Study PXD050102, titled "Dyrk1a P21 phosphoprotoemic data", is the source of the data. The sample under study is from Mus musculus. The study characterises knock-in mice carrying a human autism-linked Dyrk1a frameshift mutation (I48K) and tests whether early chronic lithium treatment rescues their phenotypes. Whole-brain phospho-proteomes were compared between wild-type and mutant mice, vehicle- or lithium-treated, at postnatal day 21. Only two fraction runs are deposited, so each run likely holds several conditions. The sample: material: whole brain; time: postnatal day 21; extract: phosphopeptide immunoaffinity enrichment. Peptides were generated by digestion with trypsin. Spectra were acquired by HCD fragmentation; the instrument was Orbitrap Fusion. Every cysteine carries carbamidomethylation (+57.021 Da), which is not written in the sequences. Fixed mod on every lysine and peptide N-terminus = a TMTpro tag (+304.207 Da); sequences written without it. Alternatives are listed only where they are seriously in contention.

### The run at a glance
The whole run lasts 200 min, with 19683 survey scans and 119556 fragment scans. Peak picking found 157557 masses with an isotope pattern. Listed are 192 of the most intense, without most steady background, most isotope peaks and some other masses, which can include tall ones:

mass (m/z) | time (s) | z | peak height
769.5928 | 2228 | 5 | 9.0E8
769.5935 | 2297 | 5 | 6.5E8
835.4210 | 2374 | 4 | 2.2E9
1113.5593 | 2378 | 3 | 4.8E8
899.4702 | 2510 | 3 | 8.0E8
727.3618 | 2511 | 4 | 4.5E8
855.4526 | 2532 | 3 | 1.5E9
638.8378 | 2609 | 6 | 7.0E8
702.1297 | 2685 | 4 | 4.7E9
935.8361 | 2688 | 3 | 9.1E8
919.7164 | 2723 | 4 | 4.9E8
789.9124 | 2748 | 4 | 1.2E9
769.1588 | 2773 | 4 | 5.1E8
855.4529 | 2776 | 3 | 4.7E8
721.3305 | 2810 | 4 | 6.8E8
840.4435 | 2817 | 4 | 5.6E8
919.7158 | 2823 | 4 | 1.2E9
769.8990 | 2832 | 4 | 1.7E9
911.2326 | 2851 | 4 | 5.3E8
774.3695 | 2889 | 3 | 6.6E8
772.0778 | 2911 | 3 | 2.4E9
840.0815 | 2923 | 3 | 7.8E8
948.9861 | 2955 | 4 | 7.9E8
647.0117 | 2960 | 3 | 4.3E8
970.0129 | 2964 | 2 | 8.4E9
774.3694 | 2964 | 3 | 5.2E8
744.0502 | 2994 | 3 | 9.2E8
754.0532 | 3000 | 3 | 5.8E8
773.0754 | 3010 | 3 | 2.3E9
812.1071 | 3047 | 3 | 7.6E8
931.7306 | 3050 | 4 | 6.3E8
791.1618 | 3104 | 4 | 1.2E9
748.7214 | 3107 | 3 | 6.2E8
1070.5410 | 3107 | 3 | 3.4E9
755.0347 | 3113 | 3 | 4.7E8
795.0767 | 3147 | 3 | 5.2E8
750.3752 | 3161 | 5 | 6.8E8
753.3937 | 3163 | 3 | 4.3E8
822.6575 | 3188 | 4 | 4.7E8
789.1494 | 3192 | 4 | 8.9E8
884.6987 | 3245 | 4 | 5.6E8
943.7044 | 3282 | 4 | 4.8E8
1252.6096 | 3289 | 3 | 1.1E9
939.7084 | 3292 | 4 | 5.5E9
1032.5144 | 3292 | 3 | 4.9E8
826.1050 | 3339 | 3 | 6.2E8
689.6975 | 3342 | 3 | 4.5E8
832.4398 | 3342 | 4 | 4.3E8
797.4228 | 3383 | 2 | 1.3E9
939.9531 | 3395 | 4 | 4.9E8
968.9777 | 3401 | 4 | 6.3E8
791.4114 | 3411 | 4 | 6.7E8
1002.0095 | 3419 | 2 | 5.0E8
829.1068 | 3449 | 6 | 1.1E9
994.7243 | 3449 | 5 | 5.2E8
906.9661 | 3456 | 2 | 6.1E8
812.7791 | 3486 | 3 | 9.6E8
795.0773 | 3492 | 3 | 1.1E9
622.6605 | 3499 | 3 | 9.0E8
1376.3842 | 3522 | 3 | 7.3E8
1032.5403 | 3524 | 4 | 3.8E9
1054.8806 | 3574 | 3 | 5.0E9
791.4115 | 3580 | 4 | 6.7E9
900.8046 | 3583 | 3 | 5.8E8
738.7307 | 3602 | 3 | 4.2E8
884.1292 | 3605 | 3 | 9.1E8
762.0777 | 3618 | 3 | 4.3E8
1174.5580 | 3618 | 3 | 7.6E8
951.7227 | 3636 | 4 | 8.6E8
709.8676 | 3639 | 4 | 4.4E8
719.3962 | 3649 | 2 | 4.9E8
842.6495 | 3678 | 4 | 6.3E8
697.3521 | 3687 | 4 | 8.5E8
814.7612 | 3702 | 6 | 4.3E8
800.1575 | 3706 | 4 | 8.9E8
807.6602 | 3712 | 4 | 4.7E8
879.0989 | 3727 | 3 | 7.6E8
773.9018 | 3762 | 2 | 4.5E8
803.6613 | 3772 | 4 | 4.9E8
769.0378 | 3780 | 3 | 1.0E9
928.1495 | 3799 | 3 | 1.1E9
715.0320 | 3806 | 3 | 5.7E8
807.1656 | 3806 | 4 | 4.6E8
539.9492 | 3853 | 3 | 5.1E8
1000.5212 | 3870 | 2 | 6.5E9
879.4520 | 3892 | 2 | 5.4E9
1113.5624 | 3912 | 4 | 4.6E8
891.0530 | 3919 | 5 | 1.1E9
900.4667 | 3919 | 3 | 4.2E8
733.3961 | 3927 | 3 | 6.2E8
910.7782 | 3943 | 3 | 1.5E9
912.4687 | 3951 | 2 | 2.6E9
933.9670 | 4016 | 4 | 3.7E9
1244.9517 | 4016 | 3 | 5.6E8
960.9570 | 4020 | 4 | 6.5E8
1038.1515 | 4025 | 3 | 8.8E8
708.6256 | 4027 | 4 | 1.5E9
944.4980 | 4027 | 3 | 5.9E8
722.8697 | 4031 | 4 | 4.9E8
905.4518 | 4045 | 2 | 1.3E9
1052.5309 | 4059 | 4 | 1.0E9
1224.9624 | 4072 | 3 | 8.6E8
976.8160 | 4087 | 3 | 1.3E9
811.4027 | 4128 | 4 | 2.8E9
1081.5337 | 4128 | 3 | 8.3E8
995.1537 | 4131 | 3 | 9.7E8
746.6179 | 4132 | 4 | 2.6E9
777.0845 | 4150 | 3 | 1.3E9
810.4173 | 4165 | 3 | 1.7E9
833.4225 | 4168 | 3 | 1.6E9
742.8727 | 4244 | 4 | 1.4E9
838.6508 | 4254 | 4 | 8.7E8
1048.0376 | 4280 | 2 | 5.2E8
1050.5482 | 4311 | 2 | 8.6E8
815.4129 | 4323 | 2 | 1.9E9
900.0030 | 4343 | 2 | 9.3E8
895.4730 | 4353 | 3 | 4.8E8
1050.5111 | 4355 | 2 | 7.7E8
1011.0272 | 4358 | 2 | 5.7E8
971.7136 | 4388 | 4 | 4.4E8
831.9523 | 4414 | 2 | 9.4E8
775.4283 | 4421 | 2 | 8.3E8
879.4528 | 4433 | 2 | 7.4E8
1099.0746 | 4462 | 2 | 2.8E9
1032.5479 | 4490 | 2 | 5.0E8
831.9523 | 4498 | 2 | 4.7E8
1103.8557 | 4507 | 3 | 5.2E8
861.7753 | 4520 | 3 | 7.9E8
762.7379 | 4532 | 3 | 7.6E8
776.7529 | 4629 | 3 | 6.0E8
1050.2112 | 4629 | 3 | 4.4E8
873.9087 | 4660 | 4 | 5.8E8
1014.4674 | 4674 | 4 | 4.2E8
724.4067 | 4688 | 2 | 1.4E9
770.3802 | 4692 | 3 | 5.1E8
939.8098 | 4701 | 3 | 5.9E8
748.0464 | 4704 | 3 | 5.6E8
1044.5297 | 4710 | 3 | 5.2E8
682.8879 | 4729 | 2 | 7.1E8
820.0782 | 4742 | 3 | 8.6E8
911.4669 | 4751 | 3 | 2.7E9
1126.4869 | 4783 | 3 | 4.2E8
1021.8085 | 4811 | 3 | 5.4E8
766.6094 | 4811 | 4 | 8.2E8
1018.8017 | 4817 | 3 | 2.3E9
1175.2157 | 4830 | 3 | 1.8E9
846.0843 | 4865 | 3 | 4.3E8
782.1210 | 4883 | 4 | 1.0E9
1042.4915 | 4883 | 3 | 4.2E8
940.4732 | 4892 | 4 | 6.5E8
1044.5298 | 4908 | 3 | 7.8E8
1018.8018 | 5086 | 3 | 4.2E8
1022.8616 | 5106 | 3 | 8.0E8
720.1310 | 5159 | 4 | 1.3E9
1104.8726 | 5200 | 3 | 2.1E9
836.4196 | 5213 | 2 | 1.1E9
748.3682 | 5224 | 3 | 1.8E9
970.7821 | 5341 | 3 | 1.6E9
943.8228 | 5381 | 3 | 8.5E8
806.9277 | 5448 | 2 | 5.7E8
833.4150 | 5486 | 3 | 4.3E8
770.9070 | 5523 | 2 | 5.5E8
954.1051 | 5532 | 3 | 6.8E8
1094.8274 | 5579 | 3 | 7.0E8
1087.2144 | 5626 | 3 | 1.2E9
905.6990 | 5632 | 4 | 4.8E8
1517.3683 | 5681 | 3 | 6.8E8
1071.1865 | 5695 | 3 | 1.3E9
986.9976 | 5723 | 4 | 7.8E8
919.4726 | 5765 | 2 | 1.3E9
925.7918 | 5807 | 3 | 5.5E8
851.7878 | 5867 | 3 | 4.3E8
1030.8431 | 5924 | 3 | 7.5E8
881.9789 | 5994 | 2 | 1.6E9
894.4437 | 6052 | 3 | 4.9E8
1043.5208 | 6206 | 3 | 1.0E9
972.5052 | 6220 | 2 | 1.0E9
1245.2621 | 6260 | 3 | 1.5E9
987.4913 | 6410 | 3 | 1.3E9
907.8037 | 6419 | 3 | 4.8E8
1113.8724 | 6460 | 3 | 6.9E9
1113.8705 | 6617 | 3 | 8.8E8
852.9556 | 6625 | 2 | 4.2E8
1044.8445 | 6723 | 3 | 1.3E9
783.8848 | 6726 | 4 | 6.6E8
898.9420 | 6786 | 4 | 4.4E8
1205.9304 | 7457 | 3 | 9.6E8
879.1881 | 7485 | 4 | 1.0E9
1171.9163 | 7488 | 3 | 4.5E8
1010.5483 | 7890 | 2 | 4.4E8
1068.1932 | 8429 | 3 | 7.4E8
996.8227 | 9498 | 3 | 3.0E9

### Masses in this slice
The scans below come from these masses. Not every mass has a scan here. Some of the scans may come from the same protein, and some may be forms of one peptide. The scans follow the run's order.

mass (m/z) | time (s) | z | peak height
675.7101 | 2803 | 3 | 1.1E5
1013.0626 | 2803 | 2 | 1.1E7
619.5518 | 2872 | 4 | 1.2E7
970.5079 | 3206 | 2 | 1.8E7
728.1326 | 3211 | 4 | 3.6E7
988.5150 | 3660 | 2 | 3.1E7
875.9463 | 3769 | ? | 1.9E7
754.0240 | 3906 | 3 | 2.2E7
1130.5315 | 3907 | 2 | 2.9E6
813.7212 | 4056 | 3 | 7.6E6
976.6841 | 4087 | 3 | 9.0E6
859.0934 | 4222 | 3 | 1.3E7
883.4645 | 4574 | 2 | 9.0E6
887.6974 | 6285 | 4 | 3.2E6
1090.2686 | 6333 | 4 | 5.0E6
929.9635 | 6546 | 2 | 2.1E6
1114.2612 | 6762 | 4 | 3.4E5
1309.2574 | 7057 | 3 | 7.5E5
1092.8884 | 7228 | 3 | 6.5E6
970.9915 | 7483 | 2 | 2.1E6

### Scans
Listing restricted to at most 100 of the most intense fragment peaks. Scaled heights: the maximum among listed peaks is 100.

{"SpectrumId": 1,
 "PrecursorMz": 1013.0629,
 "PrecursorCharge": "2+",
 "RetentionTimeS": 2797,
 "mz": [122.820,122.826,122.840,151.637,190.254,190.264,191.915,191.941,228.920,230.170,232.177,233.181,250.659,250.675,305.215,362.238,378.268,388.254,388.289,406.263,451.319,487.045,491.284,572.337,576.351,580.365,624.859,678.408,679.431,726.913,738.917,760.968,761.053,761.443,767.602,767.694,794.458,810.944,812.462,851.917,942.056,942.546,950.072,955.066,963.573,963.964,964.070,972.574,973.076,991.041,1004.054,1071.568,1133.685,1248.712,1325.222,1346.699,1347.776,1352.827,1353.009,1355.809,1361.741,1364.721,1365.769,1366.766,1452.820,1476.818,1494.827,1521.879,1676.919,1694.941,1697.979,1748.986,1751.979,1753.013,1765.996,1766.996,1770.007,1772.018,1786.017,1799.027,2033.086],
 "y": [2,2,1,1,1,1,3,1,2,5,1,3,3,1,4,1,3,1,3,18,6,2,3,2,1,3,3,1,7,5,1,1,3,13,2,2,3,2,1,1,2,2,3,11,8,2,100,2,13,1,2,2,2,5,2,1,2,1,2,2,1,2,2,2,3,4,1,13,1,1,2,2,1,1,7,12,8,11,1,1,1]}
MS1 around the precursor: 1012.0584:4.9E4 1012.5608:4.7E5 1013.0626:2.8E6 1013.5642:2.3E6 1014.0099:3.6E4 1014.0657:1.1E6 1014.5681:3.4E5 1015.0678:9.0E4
Peptide matches:
  TPS[Phospho]KEDVEK [99%]
Fragment ions: cleaved tag = 305.22 | a1 = 378.27 | b1 = 406.26 | y1 = 451.32 | b3-98 = 572.34 | y2 = 580.37 | b6-98^2 = 624.86 | y6^2 = 678.41 | y3 = 679.43 | b8-98^2 = 738.92 | y8-98^2 = 761.44 | y4 = 794.46 | prec-98^2 = 964.07 | prec-18^2 = 1004.05 | b5-98 = 1133.69 | b6-98 = 1248.71 | b6 = 1346.70 | b7-98 = 1347.78 | y6 = 1355.81 | b8-98 = 1476.82 | y8-98 = 1521.88

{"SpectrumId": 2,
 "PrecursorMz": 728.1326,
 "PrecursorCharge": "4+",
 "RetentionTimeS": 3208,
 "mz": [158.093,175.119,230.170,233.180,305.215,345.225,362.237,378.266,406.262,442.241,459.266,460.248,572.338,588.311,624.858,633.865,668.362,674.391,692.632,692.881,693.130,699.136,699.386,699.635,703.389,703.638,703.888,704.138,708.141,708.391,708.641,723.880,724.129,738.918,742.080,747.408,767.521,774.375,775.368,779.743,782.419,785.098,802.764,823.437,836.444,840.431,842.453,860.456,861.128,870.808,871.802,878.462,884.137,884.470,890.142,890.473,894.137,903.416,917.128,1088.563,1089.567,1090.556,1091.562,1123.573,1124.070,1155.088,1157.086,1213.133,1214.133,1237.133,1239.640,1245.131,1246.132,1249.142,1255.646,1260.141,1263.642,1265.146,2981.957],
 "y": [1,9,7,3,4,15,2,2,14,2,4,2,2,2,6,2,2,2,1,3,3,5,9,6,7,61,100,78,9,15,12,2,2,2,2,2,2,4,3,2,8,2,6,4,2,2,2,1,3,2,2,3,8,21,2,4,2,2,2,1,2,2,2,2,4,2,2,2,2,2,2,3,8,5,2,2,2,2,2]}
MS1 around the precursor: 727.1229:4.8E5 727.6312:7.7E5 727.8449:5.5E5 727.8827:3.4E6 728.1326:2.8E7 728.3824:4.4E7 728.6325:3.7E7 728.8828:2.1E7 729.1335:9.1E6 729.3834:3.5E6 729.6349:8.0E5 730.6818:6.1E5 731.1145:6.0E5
Peptide matches:
  TPS[Phospho]KEDVEKEGEENGLR [98%]
Fragment ions: y1-17 = 158.09 | y1 = 175.12 | cleaved tag = 305.22 | y3 = 345.23 | a1 = 378.27 | b1 = 406.26 | y4-17 = 442.24 | y4 = 459.27 | b3-98 = 572.34 | y5 = 588.31 | b6-98^2 = 624.86 | y9^2 = 668.36 | b7-98^2 = 674.39 | prec-98^4 = 703.64 | prec-98^4 13C = 703.89 | prec-98^4 13C2 = 704.14 | prec-17^4 = 723.88 | prec-17^4 13C = 724.13 | b8-98^2 = 738.92 | y14^3 = 747.41 | y7 = 774.38 | y11^2 = 782.42 | y8 = 903.42 | b11-17^2 = 1088.56

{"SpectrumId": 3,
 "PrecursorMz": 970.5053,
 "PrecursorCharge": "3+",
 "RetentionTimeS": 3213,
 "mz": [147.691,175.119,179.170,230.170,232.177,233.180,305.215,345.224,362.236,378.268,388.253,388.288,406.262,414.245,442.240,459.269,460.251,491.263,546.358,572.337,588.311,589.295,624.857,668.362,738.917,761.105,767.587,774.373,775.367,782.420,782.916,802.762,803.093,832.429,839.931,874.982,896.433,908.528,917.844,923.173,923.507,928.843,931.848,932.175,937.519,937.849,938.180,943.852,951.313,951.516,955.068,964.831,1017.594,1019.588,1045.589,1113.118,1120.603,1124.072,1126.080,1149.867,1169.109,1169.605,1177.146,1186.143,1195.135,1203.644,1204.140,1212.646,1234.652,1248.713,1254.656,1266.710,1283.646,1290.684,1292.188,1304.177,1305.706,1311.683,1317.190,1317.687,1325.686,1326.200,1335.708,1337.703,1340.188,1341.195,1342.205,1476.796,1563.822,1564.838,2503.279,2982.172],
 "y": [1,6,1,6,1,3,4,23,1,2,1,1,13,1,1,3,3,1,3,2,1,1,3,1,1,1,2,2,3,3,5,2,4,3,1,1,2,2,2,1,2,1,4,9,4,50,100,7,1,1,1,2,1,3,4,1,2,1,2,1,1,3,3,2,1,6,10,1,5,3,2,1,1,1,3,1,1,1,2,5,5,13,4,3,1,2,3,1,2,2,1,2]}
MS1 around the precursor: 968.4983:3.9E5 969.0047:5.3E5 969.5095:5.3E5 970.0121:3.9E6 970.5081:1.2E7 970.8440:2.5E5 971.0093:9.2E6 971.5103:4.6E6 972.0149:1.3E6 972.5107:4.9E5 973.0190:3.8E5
Same neutral mass as scan 2, in a different charge state and at about the same time. Recurring here: that scan's b1, y1, y3, y4, y5, y7, y9^2 and y11^2.
Peptide matches:
  TPS[Phospho]KEDVEKEGEENGLR [98%]
Fragment ions: y1 = 175.12 | cleaved tag = 305.22 | y3 = 345.22 | a1 = 378.27 | b1 = 406.26 | y4-17 = 442.24 | y4 = 459.27 | b3-98 = 572.34 | y5 = 588.31 | b6-98^2 = 624.86 | y9^2 = 668.36 | b8-98^2 = 738.92 | y7 = 774.37 | y11^2 = 782.42 | y11^2 13C = 782.92 | y12^2 = 839.93 | prec-98^3 = 937.85 | prec-98^3 13C = 938.18 | b9-98^2 = 955.07 | prec-17^3 = 964.83 | b10-98^2 = 1019.59 | y14^2 = 1120.60 | b13-98^2 = 1177.15 | y16-98^2 = 1203.64 | y16-98^2 13C = 1204.14 | b6-98 = 1248.71 | y9 = 1335.71 | y11 = 1563.82 | y11 13C = 1564.84

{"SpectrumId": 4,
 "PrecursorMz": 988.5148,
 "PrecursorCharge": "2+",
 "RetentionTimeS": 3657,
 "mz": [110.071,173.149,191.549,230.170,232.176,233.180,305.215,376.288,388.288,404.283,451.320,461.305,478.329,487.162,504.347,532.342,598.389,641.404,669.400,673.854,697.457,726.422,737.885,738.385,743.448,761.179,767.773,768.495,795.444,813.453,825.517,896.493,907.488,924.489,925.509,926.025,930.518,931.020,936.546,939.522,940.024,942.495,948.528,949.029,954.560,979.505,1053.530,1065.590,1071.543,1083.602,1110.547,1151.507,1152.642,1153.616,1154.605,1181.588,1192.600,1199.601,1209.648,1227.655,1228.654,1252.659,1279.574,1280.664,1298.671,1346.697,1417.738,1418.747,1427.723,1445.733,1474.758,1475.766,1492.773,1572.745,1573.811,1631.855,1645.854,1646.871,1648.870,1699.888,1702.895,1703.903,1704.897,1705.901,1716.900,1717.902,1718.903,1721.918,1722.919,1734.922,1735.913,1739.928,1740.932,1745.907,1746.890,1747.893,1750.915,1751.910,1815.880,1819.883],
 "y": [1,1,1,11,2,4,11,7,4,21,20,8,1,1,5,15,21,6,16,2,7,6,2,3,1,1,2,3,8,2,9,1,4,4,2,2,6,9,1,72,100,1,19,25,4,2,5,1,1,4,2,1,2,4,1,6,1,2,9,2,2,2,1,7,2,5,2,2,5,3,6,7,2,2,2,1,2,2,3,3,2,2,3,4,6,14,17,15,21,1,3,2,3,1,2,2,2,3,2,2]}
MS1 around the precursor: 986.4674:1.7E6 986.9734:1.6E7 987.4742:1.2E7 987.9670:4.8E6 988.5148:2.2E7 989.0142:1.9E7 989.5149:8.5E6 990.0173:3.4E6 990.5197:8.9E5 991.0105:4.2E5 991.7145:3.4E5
Peptide matches:
  VGAHGS[Phospho]EEGAVFK [99%]
Fragment ions: imm H = 110.07 | cleaved tag = 305.22 | a1 = 376.29 | b1 = 404.28 | y1 = 451.32 | b2 = 461.31 | a3 = 504.35 | b3 = 532.34 | y2 = 598.39 | a4 = 641.40 | b4 = 669.40 | y10-98^2 = 673.85 | y3 = 697.46 | b5 = 726.42 | y12-98^2 = 737.89 | y12-98^2 13C = 738.39 | y4 = 768.50 | b6-98 = 795.44 | y5 = 825.52 | b7-98 = 924.49 | y6-18 = 936.55 | prec-98^2 = 939.52 | prec-98^2 13C = 940.02 | y6 = 954.56 | prec-18^2 = 979.51 | b8-98 = 1053.53 | y7-18 = 1065.59 | y7 = 1083.60 | b9-98 = 1110.55 | b8 = 1151.51 | b10-98 = 1181.59 | y9-98 = 1209.65 | b10 = 1279.57 | b11-98 = 1280.66 | y10-98 = 1346.70 | y11-98 = 1417.74 | y11-98 13C = 1418.75 | b12-98 = 1427.72 | y12-98 = 1474.76 | y12-98 13C = 1475.77 | y12 = 1572.75

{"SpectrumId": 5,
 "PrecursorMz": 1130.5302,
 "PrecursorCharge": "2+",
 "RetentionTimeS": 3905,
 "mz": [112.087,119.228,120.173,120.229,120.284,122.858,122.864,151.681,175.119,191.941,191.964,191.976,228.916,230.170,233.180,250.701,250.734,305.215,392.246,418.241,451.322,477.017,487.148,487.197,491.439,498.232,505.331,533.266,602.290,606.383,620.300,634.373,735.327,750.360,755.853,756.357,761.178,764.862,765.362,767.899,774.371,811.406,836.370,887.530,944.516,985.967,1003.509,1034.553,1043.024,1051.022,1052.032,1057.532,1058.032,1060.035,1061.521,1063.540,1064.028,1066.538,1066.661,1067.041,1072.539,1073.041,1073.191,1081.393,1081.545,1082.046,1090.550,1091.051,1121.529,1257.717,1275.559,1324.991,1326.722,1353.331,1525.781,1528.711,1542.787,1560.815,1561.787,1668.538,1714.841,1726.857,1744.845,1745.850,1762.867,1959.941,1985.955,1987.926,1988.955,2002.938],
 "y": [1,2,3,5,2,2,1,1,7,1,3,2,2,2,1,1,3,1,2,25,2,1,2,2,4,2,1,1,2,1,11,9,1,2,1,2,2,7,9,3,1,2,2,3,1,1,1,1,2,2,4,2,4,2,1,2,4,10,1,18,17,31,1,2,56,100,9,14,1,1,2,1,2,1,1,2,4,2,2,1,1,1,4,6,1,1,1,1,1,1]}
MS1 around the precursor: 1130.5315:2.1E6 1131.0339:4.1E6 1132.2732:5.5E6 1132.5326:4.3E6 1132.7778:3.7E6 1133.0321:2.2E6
Peptide matches:
  SLEPRPWS[Phospho]STDSDGSVR [50%]
  SLEPRPWSS[Phospho]TDSDGSVR [50%]
Fragment ions (top candidate): imm R-17 = 112.09 | y1 = 175.12 | cleaved tag = 305.22 | b1 = 392.25 | y4 = 418.24 | b2 = 505.33 | y5 = 533.27 | y6-18 = 602.29 | a3 = 606.38 | y6 = 620.30 | b3 = 634.37 | y7 = 735.33 | y14-98^2 = 764.86 | y14-98^2 13C = 765.36 | y8 = 836.37 | b5 = 887.53 | prec-98^2 = 1081.55 | prec-98^2 13C = 1082.05 | prec-18^2 = 1121.53 | y12-98 = 1275.56 | b9-98 = 1326.72 | y14-98 = 1528.71 | b11-98 = 1542.79 | b13-98 = 1744.85 | b13-98 13C = 1745.85

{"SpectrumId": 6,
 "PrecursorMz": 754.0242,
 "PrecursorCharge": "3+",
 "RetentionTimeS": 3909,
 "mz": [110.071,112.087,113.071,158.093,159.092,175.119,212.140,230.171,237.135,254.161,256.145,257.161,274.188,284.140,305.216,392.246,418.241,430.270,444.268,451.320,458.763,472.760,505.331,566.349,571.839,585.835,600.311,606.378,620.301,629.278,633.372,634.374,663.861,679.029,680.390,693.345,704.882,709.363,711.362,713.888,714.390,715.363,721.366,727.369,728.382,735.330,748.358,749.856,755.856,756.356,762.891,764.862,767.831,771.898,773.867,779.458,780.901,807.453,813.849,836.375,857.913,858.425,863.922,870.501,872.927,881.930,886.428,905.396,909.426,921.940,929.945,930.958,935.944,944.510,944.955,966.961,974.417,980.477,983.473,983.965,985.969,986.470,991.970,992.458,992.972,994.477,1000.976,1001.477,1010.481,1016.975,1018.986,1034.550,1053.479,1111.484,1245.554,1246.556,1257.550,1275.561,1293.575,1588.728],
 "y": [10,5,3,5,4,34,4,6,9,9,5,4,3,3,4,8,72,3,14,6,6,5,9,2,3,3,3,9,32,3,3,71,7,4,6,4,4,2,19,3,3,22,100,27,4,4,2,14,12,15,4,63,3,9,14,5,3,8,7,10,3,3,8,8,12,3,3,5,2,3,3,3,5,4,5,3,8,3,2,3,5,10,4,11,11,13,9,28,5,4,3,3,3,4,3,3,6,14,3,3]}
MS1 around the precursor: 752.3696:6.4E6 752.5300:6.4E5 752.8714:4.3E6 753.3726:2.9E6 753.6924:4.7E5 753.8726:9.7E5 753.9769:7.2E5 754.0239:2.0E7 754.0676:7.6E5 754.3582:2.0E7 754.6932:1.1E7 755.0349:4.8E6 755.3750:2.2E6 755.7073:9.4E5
Peptide matches:
  SLEPRPWSS[Phospho]TDSDGSVR [80%]
  SLEPRPWS[Phospho]STDSDGSVR [20%]
Fragment ions (top candidate): imm R-17 = 112.09 | y1-17 = 158.09 | imm W = 159.09 | y1 = 175.12 | internal-PR = 254.16 | internal-PW-28 = 256.15 | y2-17 = 257.16 | y2 = 274.19 | internal-PW = 284.14 | cleaved tag = 305.22 | b1 = 392.25 | y4 = 418.24 | b5^2 = 444.27 | b2 = 505.33 | b7^2 = 585.84 | a3 = 606.38 | y6 = 620.30 | b3 = 634.37 | b9-98^2 = 663.86 | b10-98^2 = 714.39 | prec-98^3 = 721.37 | y7 = 735.33 | y14-98^2 = 764.86 | b11-98^2 = 771.90 | y14^2 = 813.85 | y8 = 836.38 | b5-17 = 870.50 | b13-98^2 = 872.93 | y9-98 = 905.40 | b15-98^2 = 944.96 | y12-98 = 1275.56

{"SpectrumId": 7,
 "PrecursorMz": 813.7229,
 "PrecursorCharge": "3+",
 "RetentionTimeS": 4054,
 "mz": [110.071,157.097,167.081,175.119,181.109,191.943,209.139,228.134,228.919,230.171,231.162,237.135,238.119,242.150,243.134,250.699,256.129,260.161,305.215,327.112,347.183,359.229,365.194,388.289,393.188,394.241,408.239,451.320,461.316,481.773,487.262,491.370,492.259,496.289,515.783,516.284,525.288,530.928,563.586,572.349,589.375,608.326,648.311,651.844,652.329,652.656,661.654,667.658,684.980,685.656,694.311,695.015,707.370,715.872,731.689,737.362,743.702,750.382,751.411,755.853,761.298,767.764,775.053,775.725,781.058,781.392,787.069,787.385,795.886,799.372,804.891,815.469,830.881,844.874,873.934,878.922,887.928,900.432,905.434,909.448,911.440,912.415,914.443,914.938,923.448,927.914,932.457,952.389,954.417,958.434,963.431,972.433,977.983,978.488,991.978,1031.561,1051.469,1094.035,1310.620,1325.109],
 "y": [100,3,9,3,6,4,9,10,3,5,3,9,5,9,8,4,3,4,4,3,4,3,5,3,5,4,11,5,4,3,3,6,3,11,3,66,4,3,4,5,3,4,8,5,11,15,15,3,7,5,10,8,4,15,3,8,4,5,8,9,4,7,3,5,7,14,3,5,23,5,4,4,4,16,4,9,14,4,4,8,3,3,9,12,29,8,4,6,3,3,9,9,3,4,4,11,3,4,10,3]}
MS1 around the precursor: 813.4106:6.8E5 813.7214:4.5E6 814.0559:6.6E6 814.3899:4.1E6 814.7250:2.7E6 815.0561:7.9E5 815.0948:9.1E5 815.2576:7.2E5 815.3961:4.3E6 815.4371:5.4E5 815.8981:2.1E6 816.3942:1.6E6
Peptide matches:
  RQPEFS[Phospho]PSSQCPSAHVQL [99%]
Fragment ions: imm H = 110.07 | internal-HV-28 = 209.14 | internal-VQ = 228.13 | b1^2 = 231.16 | internal-HV = 237.14 | internal-PSA-18 = 238.12 | y2-18 = 242.15 | y2-17 = 243.13 | internal-PSA = 256.13 | y2 = 260.16 | cleaved tag = 305.22 | y3 = 359.23 | internal-HVQ = 365.19 | internal-PSAH = 393.19 | b4^2 = 408.24 | b1 = 461.32 | b5^2 = 481.77 | internal-PSAHV = 492.26 | y4 = 496.29 | b6-98^2 = 516.28 | b2-17 = 572.35 | b2 = 589.38 | b8-98^2 = 608.33 | b8-18^2 = 648.31 | b9-98^2 = 651.84 | b10-98^2 = 715.87 | y7 = 751.41 | b10-18^2 = 755.85 | prec-98^3 = 781.06 | prec-98^3 13C = 781.39 | b11-98^2 = 795.89 | b4 = 815.47 | b11^2 = 844.87 | b13-98^2 = 887.93 | y8 = 911.44 | b14-98^2 = 923.45 | b13-18^2 = 927.91 | b14-18^2 = 963.43 | b14^2 = 972.43 | b15-98^2 = 991.98 | b6-98 = 1031.56 | y12 = 1310.62

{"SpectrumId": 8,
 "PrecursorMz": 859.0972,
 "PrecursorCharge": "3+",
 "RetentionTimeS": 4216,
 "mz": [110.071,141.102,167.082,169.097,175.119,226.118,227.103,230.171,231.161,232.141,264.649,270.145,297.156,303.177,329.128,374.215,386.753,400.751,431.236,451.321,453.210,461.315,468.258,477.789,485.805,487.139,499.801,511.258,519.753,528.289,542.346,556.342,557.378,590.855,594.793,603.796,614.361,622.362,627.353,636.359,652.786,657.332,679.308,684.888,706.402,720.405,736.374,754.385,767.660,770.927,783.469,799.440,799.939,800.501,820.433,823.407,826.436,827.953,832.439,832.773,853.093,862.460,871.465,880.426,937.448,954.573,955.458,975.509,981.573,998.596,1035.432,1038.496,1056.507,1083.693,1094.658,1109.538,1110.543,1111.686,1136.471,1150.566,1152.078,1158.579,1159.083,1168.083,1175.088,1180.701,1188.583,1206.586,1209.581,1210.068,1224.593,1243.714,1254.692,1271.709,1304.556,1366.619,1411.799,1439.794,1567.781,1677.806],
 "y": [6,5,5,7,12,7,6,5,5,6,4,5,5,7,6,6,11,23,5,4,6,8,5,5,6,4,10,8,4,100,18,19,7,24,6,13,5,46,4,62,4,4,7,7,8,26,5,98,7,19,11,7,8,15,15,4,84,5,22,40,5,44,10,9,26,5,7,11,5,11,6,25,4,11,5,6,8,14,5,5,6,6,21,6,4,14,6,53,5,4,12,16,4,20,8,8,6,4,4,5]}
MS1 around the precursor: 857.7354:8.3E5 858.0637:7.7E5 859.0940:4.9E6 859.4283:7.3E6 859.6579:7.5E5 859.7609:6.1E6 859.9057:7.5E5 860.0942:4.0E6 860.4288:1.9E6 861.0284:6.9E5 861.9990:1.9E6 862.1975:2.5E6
Peptide matches:
  RLPEPTLCPATGGS[Phospho]PEPGAAGR [99%]
Fragment ions: internal-PA-28 = 141.10 | internal-PA = 169.10 | y1 = 175.12 | internal-PGA = 226.12 | internal-PE = 227.10 | b1^2 = 231.16 | y2 = 232.14 | y6^2 = 264.65 | internal-PAT = 270.15 | internal-PGAA = 297.16 | y3 = 303.18 | internal-CPA = 329.13 | y4 = 374.22 | b4^2 = 400.75 | y5 = 431.24 | b1 = 461.32 | b6^2 = 499.80 | y6-17 = 511.26 | y12-98^2 = 519.75 | y6 = 528.29 | b7^2 = 556.34 | b2-17 = 557.38 | y14-98^2 = 603.80 | b8-18^2 = 627.35 | b8^2 = 636.36 | y14^2 = 652.79 | y7 = 657.33 | b9^2 = 684.89 | b10^2 = 720.41 | y8-18 = 736.37 | y8 = 754.39 | b11^2 = 770.93 | b4-17 = 783.47 | b12^2 = 799.44 | b12^2 13C = 799.94 | b4 = 800.50 | y9-98 = 823.41 | prec-98^3 = 826.44 | b13^2 = 827.95 | prec-18^3 = 853.09 | b14-98^2 = 862.46 | y10-98 = 880.43 | y11-98 = 937.45 | b16-98^2 = 975.51 | b6-17 = 981.57 | b6 = 998.60 | y11 = 1035.43 | y12-98 = 1038.50 | b7-17 = 1094.66 | y13-98 = 1109.54 | y13-98 13C = 1110.54 | b7 = 1111.69 | y12 = 1136.47 | y14-98 = 1206.59 | a8 = 1243.71 | b8-17 = 1254.69 | b8 = 1271.71 | y14 = 1304.56 | y15-98 = 1366.62 | a10 = 1411.80 | b10 = 1439.79 | y18-98 = 1677.81

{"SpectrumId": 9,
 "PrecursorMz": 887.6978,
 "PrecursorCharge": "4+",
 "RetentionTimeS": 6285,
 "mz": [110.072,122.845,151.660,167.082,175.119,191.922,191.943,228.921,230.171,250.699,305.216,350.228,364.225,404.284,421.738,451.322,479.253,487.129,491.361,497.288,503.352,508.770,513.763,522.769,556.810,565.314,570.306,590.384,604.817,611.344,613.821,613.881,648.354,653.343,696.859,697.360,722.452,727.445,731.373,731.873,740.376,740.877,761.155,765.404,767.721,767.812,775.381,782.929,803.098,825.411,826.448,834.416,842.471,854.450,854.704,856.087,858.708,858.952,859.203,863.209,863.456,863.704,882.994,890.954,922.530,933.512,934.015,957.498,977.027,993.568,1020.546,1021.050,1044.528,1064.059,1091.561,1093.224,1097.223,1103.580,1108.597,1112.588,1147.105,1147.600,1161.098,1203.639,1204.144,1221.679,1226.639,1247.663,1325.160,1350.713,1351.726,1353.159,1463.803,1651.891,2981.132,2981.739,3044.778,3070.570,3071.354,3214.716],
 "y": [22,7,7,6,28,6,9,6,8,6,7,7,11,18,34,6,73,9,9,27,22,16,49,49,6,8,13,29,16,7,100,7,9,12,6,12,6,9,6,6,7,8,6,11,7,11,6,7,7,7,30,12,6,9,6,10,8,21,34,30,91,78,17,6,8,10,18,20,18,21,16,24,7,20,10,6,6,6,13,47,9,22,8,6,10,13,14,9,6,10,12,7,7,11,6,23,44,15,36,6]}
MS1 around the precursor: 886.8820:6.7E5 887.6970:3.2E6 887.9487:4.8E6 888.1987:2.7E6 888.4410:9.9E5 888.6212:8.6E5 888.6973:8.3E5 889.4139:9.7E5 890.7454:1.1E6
Peptide matches:
  VVSHDDSLS[Phospho]PSSSTLSTLELDAAEKDR [95%]
Fragment ions: imm H = 110.07 | y1 = 175.12 | cleaved tag = 305.22 | b4^2 = 364.23 | b1 = 404.28 | b5^2 = 421.74 | b6^2 = 479.25 | y6^2 = 497.29 | b2 = 503.35 | b7-18^2 = 513.76 | b7^2 = 522.77 | b8-18^2 = 570.31 | b3 = 590.38 | y8^2 = 611.34 | b9-98^2 = 613.82 | y3 = 722.45 | b4 = 727.45 | y11^2 = 782.93 | y12^2 = 826.45 | b5 = 842.47 | prec-98^4 = 863.21 | prec-98^4 13C = 863.46 | prec-98^4 13C2 = 863.70 | y13^2 = 882.99 | y5 = 922.53 | y14^2 = 933.51 | y14^2 13C = 934.02 | b6 = 957.50 | y15^2 = 977.03 | y6 = 993.57 | y16^2 = 1020.55 | y16^2 13C = 1021.05 | b7 = 1044.53 | y17^2 = 1064.06 | y7-17 = 1091.56 | y18-18^2 = 1103.58 | y7 = 1108.60 | y18^2 = 1112.59 | y19-98^2 = 1147.11 | y19-98^2 13C = 1147.60 | y20-98^2 = 1203.64 | y20-98^2 13C = 1204.14 | y8 = 1221.68 | b9-98 = 1226.64 | y9 = 1350.71 | y9 13C = 1351.73 | y10 = 1463.80 | y12 = 1651.89

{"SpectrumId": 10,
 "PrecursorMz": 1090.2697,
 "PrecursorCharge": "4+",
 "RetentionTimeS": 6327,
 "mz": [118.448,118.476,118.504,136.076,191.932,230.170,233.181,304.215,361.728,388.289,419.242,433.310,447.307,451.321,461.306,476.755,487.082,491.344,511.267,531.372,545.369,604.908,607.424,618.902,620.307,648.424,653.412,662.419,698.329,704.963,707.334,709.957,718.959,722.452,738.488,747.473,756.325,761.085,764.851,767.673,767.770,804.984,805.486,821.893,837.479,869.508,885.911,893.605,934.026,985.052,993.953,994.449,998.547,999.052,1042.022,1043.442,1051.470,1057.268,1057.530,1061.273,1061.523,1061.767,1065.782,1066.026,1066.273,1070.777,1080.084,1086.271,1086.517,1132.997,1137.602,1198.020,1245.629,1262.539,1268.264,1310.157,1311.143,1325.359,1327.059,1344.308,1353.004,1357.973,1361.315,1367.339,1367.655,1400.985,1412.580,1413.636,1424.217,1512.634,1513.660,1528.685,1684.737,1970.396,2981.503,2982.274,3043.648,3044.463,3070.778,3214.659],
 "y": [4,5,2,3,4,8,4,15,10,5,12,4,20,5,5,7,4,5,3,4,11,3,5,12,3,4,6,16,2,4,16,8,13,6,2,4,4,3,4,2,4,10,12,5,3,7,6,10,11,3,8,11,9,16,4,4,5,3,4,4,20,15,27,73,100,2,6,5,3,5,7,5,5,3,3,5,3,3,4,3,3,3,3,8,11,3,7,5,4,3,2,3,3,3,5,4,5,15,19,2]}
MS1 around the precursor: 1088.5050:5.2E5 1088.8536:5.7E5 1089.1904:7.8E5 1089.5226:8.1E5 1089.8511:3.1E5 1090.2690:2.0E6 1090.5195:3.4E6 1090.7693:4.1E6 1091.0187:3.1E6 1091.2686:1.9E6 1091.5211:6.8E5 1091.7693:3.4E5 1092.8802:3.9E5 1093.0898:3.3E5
Peptide matches:
  GVKPVFSIGDEEEYDTDEIDSSSMS[Phospho]DDDRK [85%]
  GVKPVFSIGDEEEYDTDEIDSSS[Phospho]MSDDDRK [5%]
Fragment ions (top candidate): imm Y = 136.08 | y2^2 = 304.22 | y3^2 = 361.73 | y4^2 = 419.24 | a2 = 433.31 | b3^2 = 447.31 | y1 = 451.32 | b2 = 461.31 | y5^2 = 476.76 | y6-98^2 = 511.27 | b5^2 = 545.37 | y2 = 607.42 | b6^2 = 618.90 | y8-98^2 = 620.31 | b7-18^2 = 653.41 | b7^2 = 662.42 | y10-98^2 = 707.33 | b8-18^2 = 709.96 | b8^2 = 718.96 | y3 = 722.45 | b9^2 = 747.47 | y10^2 = 756.33 | y11-98^2 = 764.85 | b10^2 = 804.98 | b10^2 13C = 805.49 | y4 = 837.48 | b11^2 = 869.51 | y13-98^2 = 885.91 | b3 = 893.61 | b12^2 = 934.03 | y15-98^2 = 993.95 | y15-98^2 13C = 994.45 | b13^2 = 998.55 | b13^2 13C = 999.05 | y16-98^2 = 1051.47 | prec-98^4 = 1065.78 | prec-98^4 13C = 1066.03 | prec-98^4 13C2 = 1066.27 | b14^2 = 1080.08 | y17-98^2 = 1133.00 | b15^2 = 1137.60 | b17^2 = 1245.63 | b18^2 = 1310.16 | y22-98^2 = 1412.58 | b20^2 = 1424.22 | y24-98^2 = 1512.63 | y11-98 = 1528.69

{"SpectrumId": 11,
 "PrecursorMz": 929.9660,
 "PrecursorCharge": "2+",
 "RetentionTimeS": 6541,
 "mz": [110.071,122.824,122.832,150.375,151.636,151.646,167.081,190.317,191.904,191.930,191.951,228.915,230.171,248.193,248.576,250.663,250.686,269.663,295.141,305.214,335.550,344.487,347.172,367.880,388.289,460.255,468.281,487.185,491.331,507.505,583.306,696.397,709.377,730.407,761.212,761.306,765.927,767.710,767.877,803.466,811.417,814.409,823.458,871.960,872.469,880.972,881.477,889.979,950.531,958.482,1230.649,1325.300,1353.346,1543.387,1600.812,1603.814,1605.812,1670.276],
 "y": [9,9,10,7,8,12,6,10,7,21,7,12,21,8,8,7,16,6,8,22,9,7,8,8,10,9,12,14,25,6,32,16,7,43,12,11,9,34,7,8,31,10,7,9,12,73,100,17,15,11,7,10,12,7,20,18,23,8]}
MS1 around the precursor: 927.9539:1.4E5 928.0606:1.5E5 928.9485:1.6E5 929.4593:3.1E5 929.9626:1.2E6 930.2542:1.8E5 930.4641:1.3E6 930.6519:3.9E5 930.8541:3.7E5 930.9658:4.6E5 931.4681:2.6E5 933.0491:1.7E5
Peptide matches:
  YDLDFKS[Phospho]PAD [99%]
Fragment ions: cleaved tag = 305.21 | b1 = 468.28 | b2 = 583.31 | b3 = 696.40 | b7-98^2 = 730.41 | y5-98 = 803.47 | b4 = 811.42 | prec-98^2 = 880.97 | prec-98^2 13C = 881.48 | y6-98 = 950.53 | b5 = 958.48

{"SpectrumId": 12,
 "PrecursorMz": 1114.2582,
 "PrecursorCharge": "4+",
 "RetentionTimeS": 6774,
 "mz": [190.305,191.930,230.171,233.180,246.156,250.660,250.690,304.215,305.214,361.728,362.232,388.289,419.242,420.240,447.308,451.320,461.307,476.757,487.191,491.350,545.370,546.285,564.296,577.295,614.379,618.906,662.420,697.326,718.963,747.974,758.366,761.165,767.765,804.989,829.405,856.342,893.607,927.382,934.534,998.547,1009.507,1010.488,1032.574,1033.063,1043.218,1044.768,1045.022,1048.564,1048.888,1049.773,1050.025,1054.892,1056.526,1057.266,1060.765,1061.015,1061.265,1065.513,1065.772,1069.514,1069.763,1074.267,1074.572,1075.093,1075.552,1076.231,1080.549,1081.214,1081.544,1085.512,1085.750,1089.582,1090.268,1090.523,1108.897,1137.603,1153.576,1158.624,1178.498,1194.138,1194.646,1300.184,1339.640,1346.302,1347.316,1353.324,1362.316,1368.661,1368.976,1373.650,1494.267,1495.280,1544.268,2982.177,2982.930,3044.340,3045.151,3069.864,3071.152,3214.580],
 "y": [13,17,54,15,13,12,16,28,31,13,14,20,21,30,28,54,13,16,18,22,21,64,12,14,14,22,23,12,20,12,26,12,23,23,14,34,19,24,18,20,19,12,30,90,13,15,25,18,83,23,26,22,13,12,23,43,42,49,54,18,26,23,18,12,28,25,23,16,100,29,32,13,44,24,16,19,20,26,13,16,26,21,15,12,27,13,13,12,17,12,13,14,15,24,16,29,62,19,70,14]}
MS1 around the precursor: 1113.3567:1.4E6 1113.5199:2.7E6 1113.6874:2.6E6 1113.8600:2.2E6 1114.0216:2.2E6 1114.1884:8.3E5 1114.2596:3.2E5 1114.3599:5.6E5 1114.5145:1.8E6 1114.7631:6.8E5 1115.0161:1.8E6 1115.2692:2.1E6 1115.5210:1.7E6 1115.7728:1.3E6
Peptide matches:
  GVKPVFSIGDEEEYDTDEIDS[Phospho]S[Phospho]SM[Oxidation]SDDDRK [20%]
  GVKPVFSIGDEEEYDTDEIDS[Phospho]SS[Phospho]M[Oxidation]SDDDRK [10%]
  GVKPVFSIGDEEEYDTDEIDS[Phospho]SSM[Oxidation]S[Phospho]DDDRK [10%]
  GVKPVFSIGDEEEYDTDEIDSS[Phospho]S[Phospho]M[Oxidation]SDDDRK [10%]
Fragment ions (top candidate): y2^2 = 304.22 | cleaved tag = 305.21 | y3^2 = 361.73 | b1 = 362.23 | y4^2 = 419.24 | b3^2 = 447.31 | y1 = 451.32 | b2 = 461.31 | y5^2 = 476.76 | b5^2 = 545.37 | b6^2 = 618.91 | b7^2 = 662.42 | b8^2 = 718.96 | b10^2 = 804.99 | b3 = 893.61 | b13^2 = 998.55 | b15^2 = 1137.60

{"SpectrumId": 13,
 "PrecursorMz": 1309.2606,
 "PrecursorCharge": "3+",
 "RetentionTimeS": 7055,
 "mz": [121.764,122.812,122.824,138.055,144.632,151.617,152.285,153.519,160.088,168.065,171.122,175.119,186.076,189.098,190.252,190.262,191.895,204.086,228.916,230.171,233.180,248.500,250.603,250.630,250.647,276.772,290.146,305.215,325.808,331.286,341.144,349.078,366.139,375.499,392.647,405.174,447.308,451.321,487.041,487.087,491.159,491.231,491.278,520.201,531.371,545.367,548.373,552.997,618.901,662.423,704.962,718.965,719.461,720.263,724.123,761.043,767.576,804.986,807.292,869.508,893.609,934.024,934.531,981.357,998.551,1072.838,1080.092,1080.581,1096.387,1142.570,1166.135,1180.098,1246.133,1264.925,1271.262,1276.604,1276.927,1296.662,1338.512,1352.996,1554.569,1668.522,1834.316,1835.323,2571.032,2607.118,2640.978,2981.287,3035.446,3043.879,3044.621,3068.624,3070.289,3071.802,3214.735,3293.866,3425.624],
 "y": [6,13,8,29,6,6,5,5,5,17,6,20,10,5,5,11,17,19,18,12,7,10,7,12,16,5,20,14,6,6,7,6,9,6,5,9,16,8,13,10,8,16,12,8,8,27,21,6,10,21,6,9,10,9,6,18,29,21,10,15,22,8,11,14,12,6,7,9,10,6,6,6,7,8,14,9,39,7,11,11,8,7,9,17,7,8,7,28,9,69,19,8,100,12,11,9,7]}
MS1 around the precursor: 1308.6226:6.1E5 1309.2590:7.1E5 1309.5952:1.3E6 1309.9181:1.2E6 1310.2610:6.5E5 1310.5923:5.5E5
Against scan 10, this peptide measures about 432.29 Da lighter. Shared peaks include scan 10's b6^2, b7^2, b8^2, b10^2, b11^2, b12^2, b13^2 and b14^2.
Peptide matches:
  GVKPVFSIGDEEEYDTDEIDSSSMS[Phospho]DDDR [85%]
  GVKPVFSIGDEEEYDTDEIDSSS[Phospho]MSDDDR [10%]
Fragment ions (top candidate): y1 = 175.12 | y2 = 290.15 | cleaved tag = 305.22 | y3 = 405.17 | b3^2 = 447.31 | y4 = 520.20 | b5^2 = 545.37 | b6^2 = 618.90 | b7^2 = 662.42 | b8^2 = 718.97 | b8^2 13C = 719.46 | y6-98 = 720.26 | b10^2 = 804.99 | y7-98 = 807.29 | b11^2 = 869.51 | b3 = 893.61 | b12^2 = 934.02 | b12^2 13C = 934.53 | y9-98 = 981.36 | b13^2 = 998.55 | b14^2 = 1080.09 | y10-98 = 1096.39 | prec-98^3 = 1276.60 | y12-98 = 1338.51

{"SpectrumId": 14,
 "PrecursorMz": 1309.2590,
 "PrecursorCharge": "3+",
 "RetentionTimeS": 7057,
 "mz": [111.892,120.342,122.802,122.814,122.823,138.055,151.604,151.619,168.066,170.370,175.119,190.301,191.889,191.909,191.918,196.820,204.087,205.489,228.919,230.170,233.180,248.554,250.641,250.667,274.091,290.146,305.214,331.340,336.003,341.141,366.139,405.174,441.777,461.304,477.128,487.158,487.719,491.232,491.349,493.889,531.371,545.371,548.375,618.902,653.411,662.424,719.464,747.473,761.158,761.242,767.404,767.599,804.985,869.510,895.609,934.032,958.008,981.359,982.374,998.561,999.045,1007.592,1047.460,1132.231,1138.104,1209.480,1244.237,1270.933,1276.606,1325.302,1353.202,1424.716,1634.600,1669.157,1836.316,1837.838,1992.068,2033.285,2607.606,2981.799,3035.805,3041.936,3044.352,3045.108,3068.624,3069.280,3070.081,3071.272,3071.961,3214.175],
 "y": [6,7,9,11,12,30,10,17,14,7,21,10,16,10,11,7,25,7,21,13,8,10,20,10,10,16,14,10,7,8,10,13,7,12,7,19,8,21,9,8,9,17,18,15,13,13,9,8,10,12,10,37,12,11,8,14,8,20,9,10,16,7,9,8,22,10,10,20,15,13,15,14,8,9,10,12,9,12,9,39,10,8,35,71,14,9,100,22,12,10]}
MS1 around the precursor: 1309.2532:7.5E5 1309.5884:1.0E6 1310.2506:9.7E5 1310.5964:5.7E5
Peptide matches:
  GVKPVFSIGDEEEYDTDEIDS[Phospho]SSMSDDDR [30%]
  GVKPVFSIGDEEEYDTDEIDSSS[Phospho]MSDDDR [25%]
  GVKPVFSIGDEEEYDTDEIDSS[Phospho]SMSDDDR [25%]
  GVKPVFSIGDEEEYDTDEIDSSSMS[Phospho]DDDR [15%]
Fragment ions (top candidate): y1 = 175.12 | y2 = 290.15 | cleaved tag = 305.21 | y3 = 405.17 | b2 = 461.30 | b5^2 = 545.37 | b6^2 = 618.90 | b7-18^2 = 653.41 | b7^2 = 662.42 | b9^2 = 747.47 | b10^2 = 804.99 | b11^2 = 869.51 | b12^2 = 934.03 | y9-98 = 981.36 | b13^2 = 998.56 | y11-98 = 1209.48 | prec-98^3 = 1276.61

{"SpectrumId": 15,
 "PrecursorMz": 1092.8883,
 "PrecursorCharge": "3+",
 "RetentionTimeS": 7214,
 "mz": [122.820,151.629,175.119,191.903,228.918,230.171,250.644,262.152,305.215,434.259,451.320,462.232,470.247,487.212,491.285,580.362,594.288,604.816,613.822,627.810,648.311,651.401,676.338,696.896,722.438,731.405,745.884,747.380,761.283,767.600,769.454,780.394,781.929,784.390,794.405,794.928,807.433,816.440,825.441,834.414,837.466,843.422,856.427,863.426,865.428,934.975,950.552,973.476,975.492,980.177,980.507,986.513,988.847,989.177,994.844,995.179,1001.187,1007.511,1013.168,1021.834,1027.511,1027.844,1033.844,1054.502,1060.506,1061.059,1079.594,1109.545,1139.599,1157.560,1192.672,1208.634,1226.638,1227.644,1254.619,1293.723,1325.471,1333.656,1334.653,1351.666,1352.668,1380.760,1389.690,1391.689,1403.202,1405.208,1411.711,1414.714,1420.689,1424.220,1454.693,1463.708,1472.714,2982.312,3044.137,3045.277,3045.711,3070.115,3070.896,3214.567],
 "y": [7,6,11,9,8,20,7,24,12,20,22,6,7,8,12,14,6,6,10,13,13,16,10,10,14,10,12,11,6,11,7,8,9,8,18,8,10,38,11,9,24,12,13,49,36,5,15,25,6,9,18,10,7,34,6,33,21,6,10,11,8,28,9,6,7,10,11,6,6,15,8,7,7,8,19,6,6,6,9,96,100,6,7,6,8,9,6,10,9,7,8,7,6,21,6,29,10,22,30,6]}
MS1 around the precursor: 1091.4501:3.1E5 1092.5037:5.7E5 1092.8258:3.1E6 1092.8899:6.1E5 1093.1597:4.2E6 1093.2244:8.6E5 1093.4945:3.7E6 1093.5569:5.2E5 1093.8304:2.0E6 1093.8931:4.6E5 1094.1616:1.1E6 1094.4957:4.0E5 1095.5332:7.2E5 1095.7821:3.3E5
Relative to scan 9, this peptide measures about 271.12 Da lighter. Shifted by that mass: that scan's y5 to 651.40 (y3 here), y6 to 722.44 (y4 here), y7 to 837.47 (y5 here), y8 to 950.55 (y6 here), y9 to 1079.59 (y7 here).
Peptide matches:
  VVSHDDSLS[Phospho]PSSSTLSTLELDAAEK [55%]
  VVS[Phospho]HDDSLSPSSSTLSTLELDAAEK [25%]
  VVSHDDS[Phospho]LSPSSSTLSTLELDAAEK [5%]
Fragment ions (top candidate): cleaved tag = 305.22 | y1 = 451.32 | b6-18^2 = 470.25 | y2 = 580.36 | b9-98^2 = 613.82 | y3 = 651.40 | y4 = 722.44 | y5 = 837.47 | b14-98^2 = 843.42 | y6 = 950.55 | y7 = 1079.59 | b8-18 = 1139.60 | y8 = 1192.67 | b9-98 = 1226.64 | b9-98 13C = 1227.64 | y9 = 1293.72 | y10 = 1380.76

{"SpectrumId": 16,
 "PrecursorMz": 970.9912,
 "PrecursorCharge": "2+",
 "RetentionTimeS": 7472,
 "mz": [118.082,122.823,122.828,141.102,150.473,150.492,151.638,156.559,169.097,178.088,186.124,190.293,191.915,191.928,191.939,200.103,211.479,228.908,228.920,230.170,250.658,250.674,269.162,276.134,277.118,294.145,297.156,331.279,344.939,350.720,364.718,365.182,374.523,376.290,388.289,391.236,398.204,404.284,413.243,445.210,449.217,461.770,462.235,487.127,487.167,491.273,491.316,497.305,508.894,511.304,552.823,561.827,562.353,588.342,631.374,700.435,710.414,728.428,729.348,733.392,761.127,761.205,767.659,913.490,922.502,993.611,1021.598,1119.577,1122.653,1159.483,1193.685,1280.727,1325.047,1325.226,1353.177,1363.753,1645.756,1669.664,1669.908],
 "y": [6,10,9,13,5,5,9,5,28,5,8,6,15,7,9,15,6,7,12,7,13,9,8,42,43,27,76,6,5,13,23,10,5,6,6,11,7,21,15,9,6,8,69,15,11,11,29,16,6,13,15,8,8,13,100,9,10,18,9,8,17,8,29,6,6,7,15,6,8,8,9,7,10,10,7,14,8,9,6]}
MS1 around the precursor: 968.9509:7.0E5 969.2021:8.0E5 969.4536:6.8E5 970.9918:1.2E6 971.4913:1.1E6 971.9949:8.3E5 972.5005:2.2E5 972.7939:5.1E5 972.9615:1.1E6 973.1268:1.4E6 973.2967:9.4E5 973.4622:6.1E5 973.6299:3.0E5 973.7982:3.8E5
Peptide matches:
  VSAS[Phospho]PPPVTASTPAQF [99%]
Fragment ions: y2-18 = 276.13 | y2-17 = 277.12 | y2 = 294.15 | internal-PAQ = 297.16 | y3 = 365.18 | a1 = 376.29 | internal-PPPV = 391.24 | internal-TPAQ = 398.20 | b1 = 404.28 | y4-17 = 445.21 | y4 = 462.24 | b2 = 491.32 | b3 = 562.35 | b4-98 = 631.37 | b5-98 = 728.43 | b4 = 729.35 | b8-98 = 1021.60 | b8 = 1119.58 | b9-98 = 1122.65 | b10-98 = 1193.69 | b11-98 = 1280.73

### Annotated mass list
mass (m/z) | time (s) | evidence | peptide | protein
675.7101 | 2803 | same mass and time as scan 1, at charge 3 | TPS[Phospho]KEDVEK | R3hdm2
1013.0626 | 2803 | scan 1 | TPS[Phospho]KEDVEK | R3hdm2
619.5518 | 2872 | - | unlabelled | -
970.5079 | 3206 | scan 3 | TPS[Phospho]KEDVEKEGEENGLR | R3hdm2
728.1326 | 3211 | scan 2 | TPS[Phospho]KEDVEKEGEENGLR | R3hdm2
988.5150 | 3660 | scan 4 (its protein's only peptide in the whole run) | VGAHGS[Phospho]EEGAVFK | Ckap4 (rests on one peptide)
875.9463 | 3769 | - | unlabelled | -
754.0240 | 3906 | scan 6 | SLEPRPWSS[Phospho]TDSDGSVR (site uncertain) | R3hdm2
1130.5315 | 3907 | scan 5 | SLEPRPWS[Phospho]STDSDGSVR (site uncertain) | R3hdm2
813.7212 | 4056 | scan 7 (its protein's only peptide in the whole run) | RQPEFS[Phospho]PSSQCPSAHVQL | Grm1 (rests on one peptide)
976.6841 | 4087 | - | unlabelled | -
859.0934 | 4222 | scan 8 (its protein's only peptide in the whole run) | RLPEPTLCPATGGS[Phospho]PEPGAAGR | Cacna1e (rests on one peptide)
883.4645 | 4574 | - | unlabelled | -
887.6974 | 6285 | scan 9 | VVSHDDSLS[Phospho]PSSSTLSTLELDAAEKDR | Mrtfb
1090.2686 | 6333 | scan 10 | GVKPVFSIGDEEEYDTDEIDSSSMS[Phospho]DDDRK (site uncertain) | Tbc1d23
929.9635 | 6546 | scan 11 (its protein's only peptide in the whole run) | YDLDFKS[Phospho]PAD | Eno2 (rests on one peptide)
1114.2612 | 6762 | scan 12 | GVKPVFSIGDEEEYDTDEIDS[Phospho]S[Phospho]SM[Oxidation]SDDDRK (only a guess) | Tbc1d23, if the peptide is right
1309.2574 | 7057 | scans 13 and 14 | GVKPVFSIGDEEEYDTDEIDSSSMS[Phospho]DDDR (site uncertain) | Tbc1d23
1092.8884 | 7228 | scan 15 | VVSHDDSLS[Phospho]PSSSTLSTLELDAAEK (site uncertain) | Mrtfb
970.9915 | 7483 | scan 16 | VSAS[Phospho]PPPVTASTPAQF | Mrtfb

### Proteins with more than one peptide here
- Scans 1, 2, 3, 5 and 6: 3 peptides of R3H domain-containing protein 2 (R3hdm2, Q80TM6). These scans cover residues 35-51 and 354-370 of its 1044 residues.
- Scans 9, 15 and 16: 3 peptides of Myocardin-related transcription factor B (Mrtfb, P59759). These scans cover residues 206-221 and 529-555 of its 1080 residues.
- Scans 10, 13 and 14: 2 peptides of TBC1 domain family member 23 (Tbc1d23, Q8K0F1). These scans cover residues 532-561 of its 684 residues. Scan 12 may belong here too.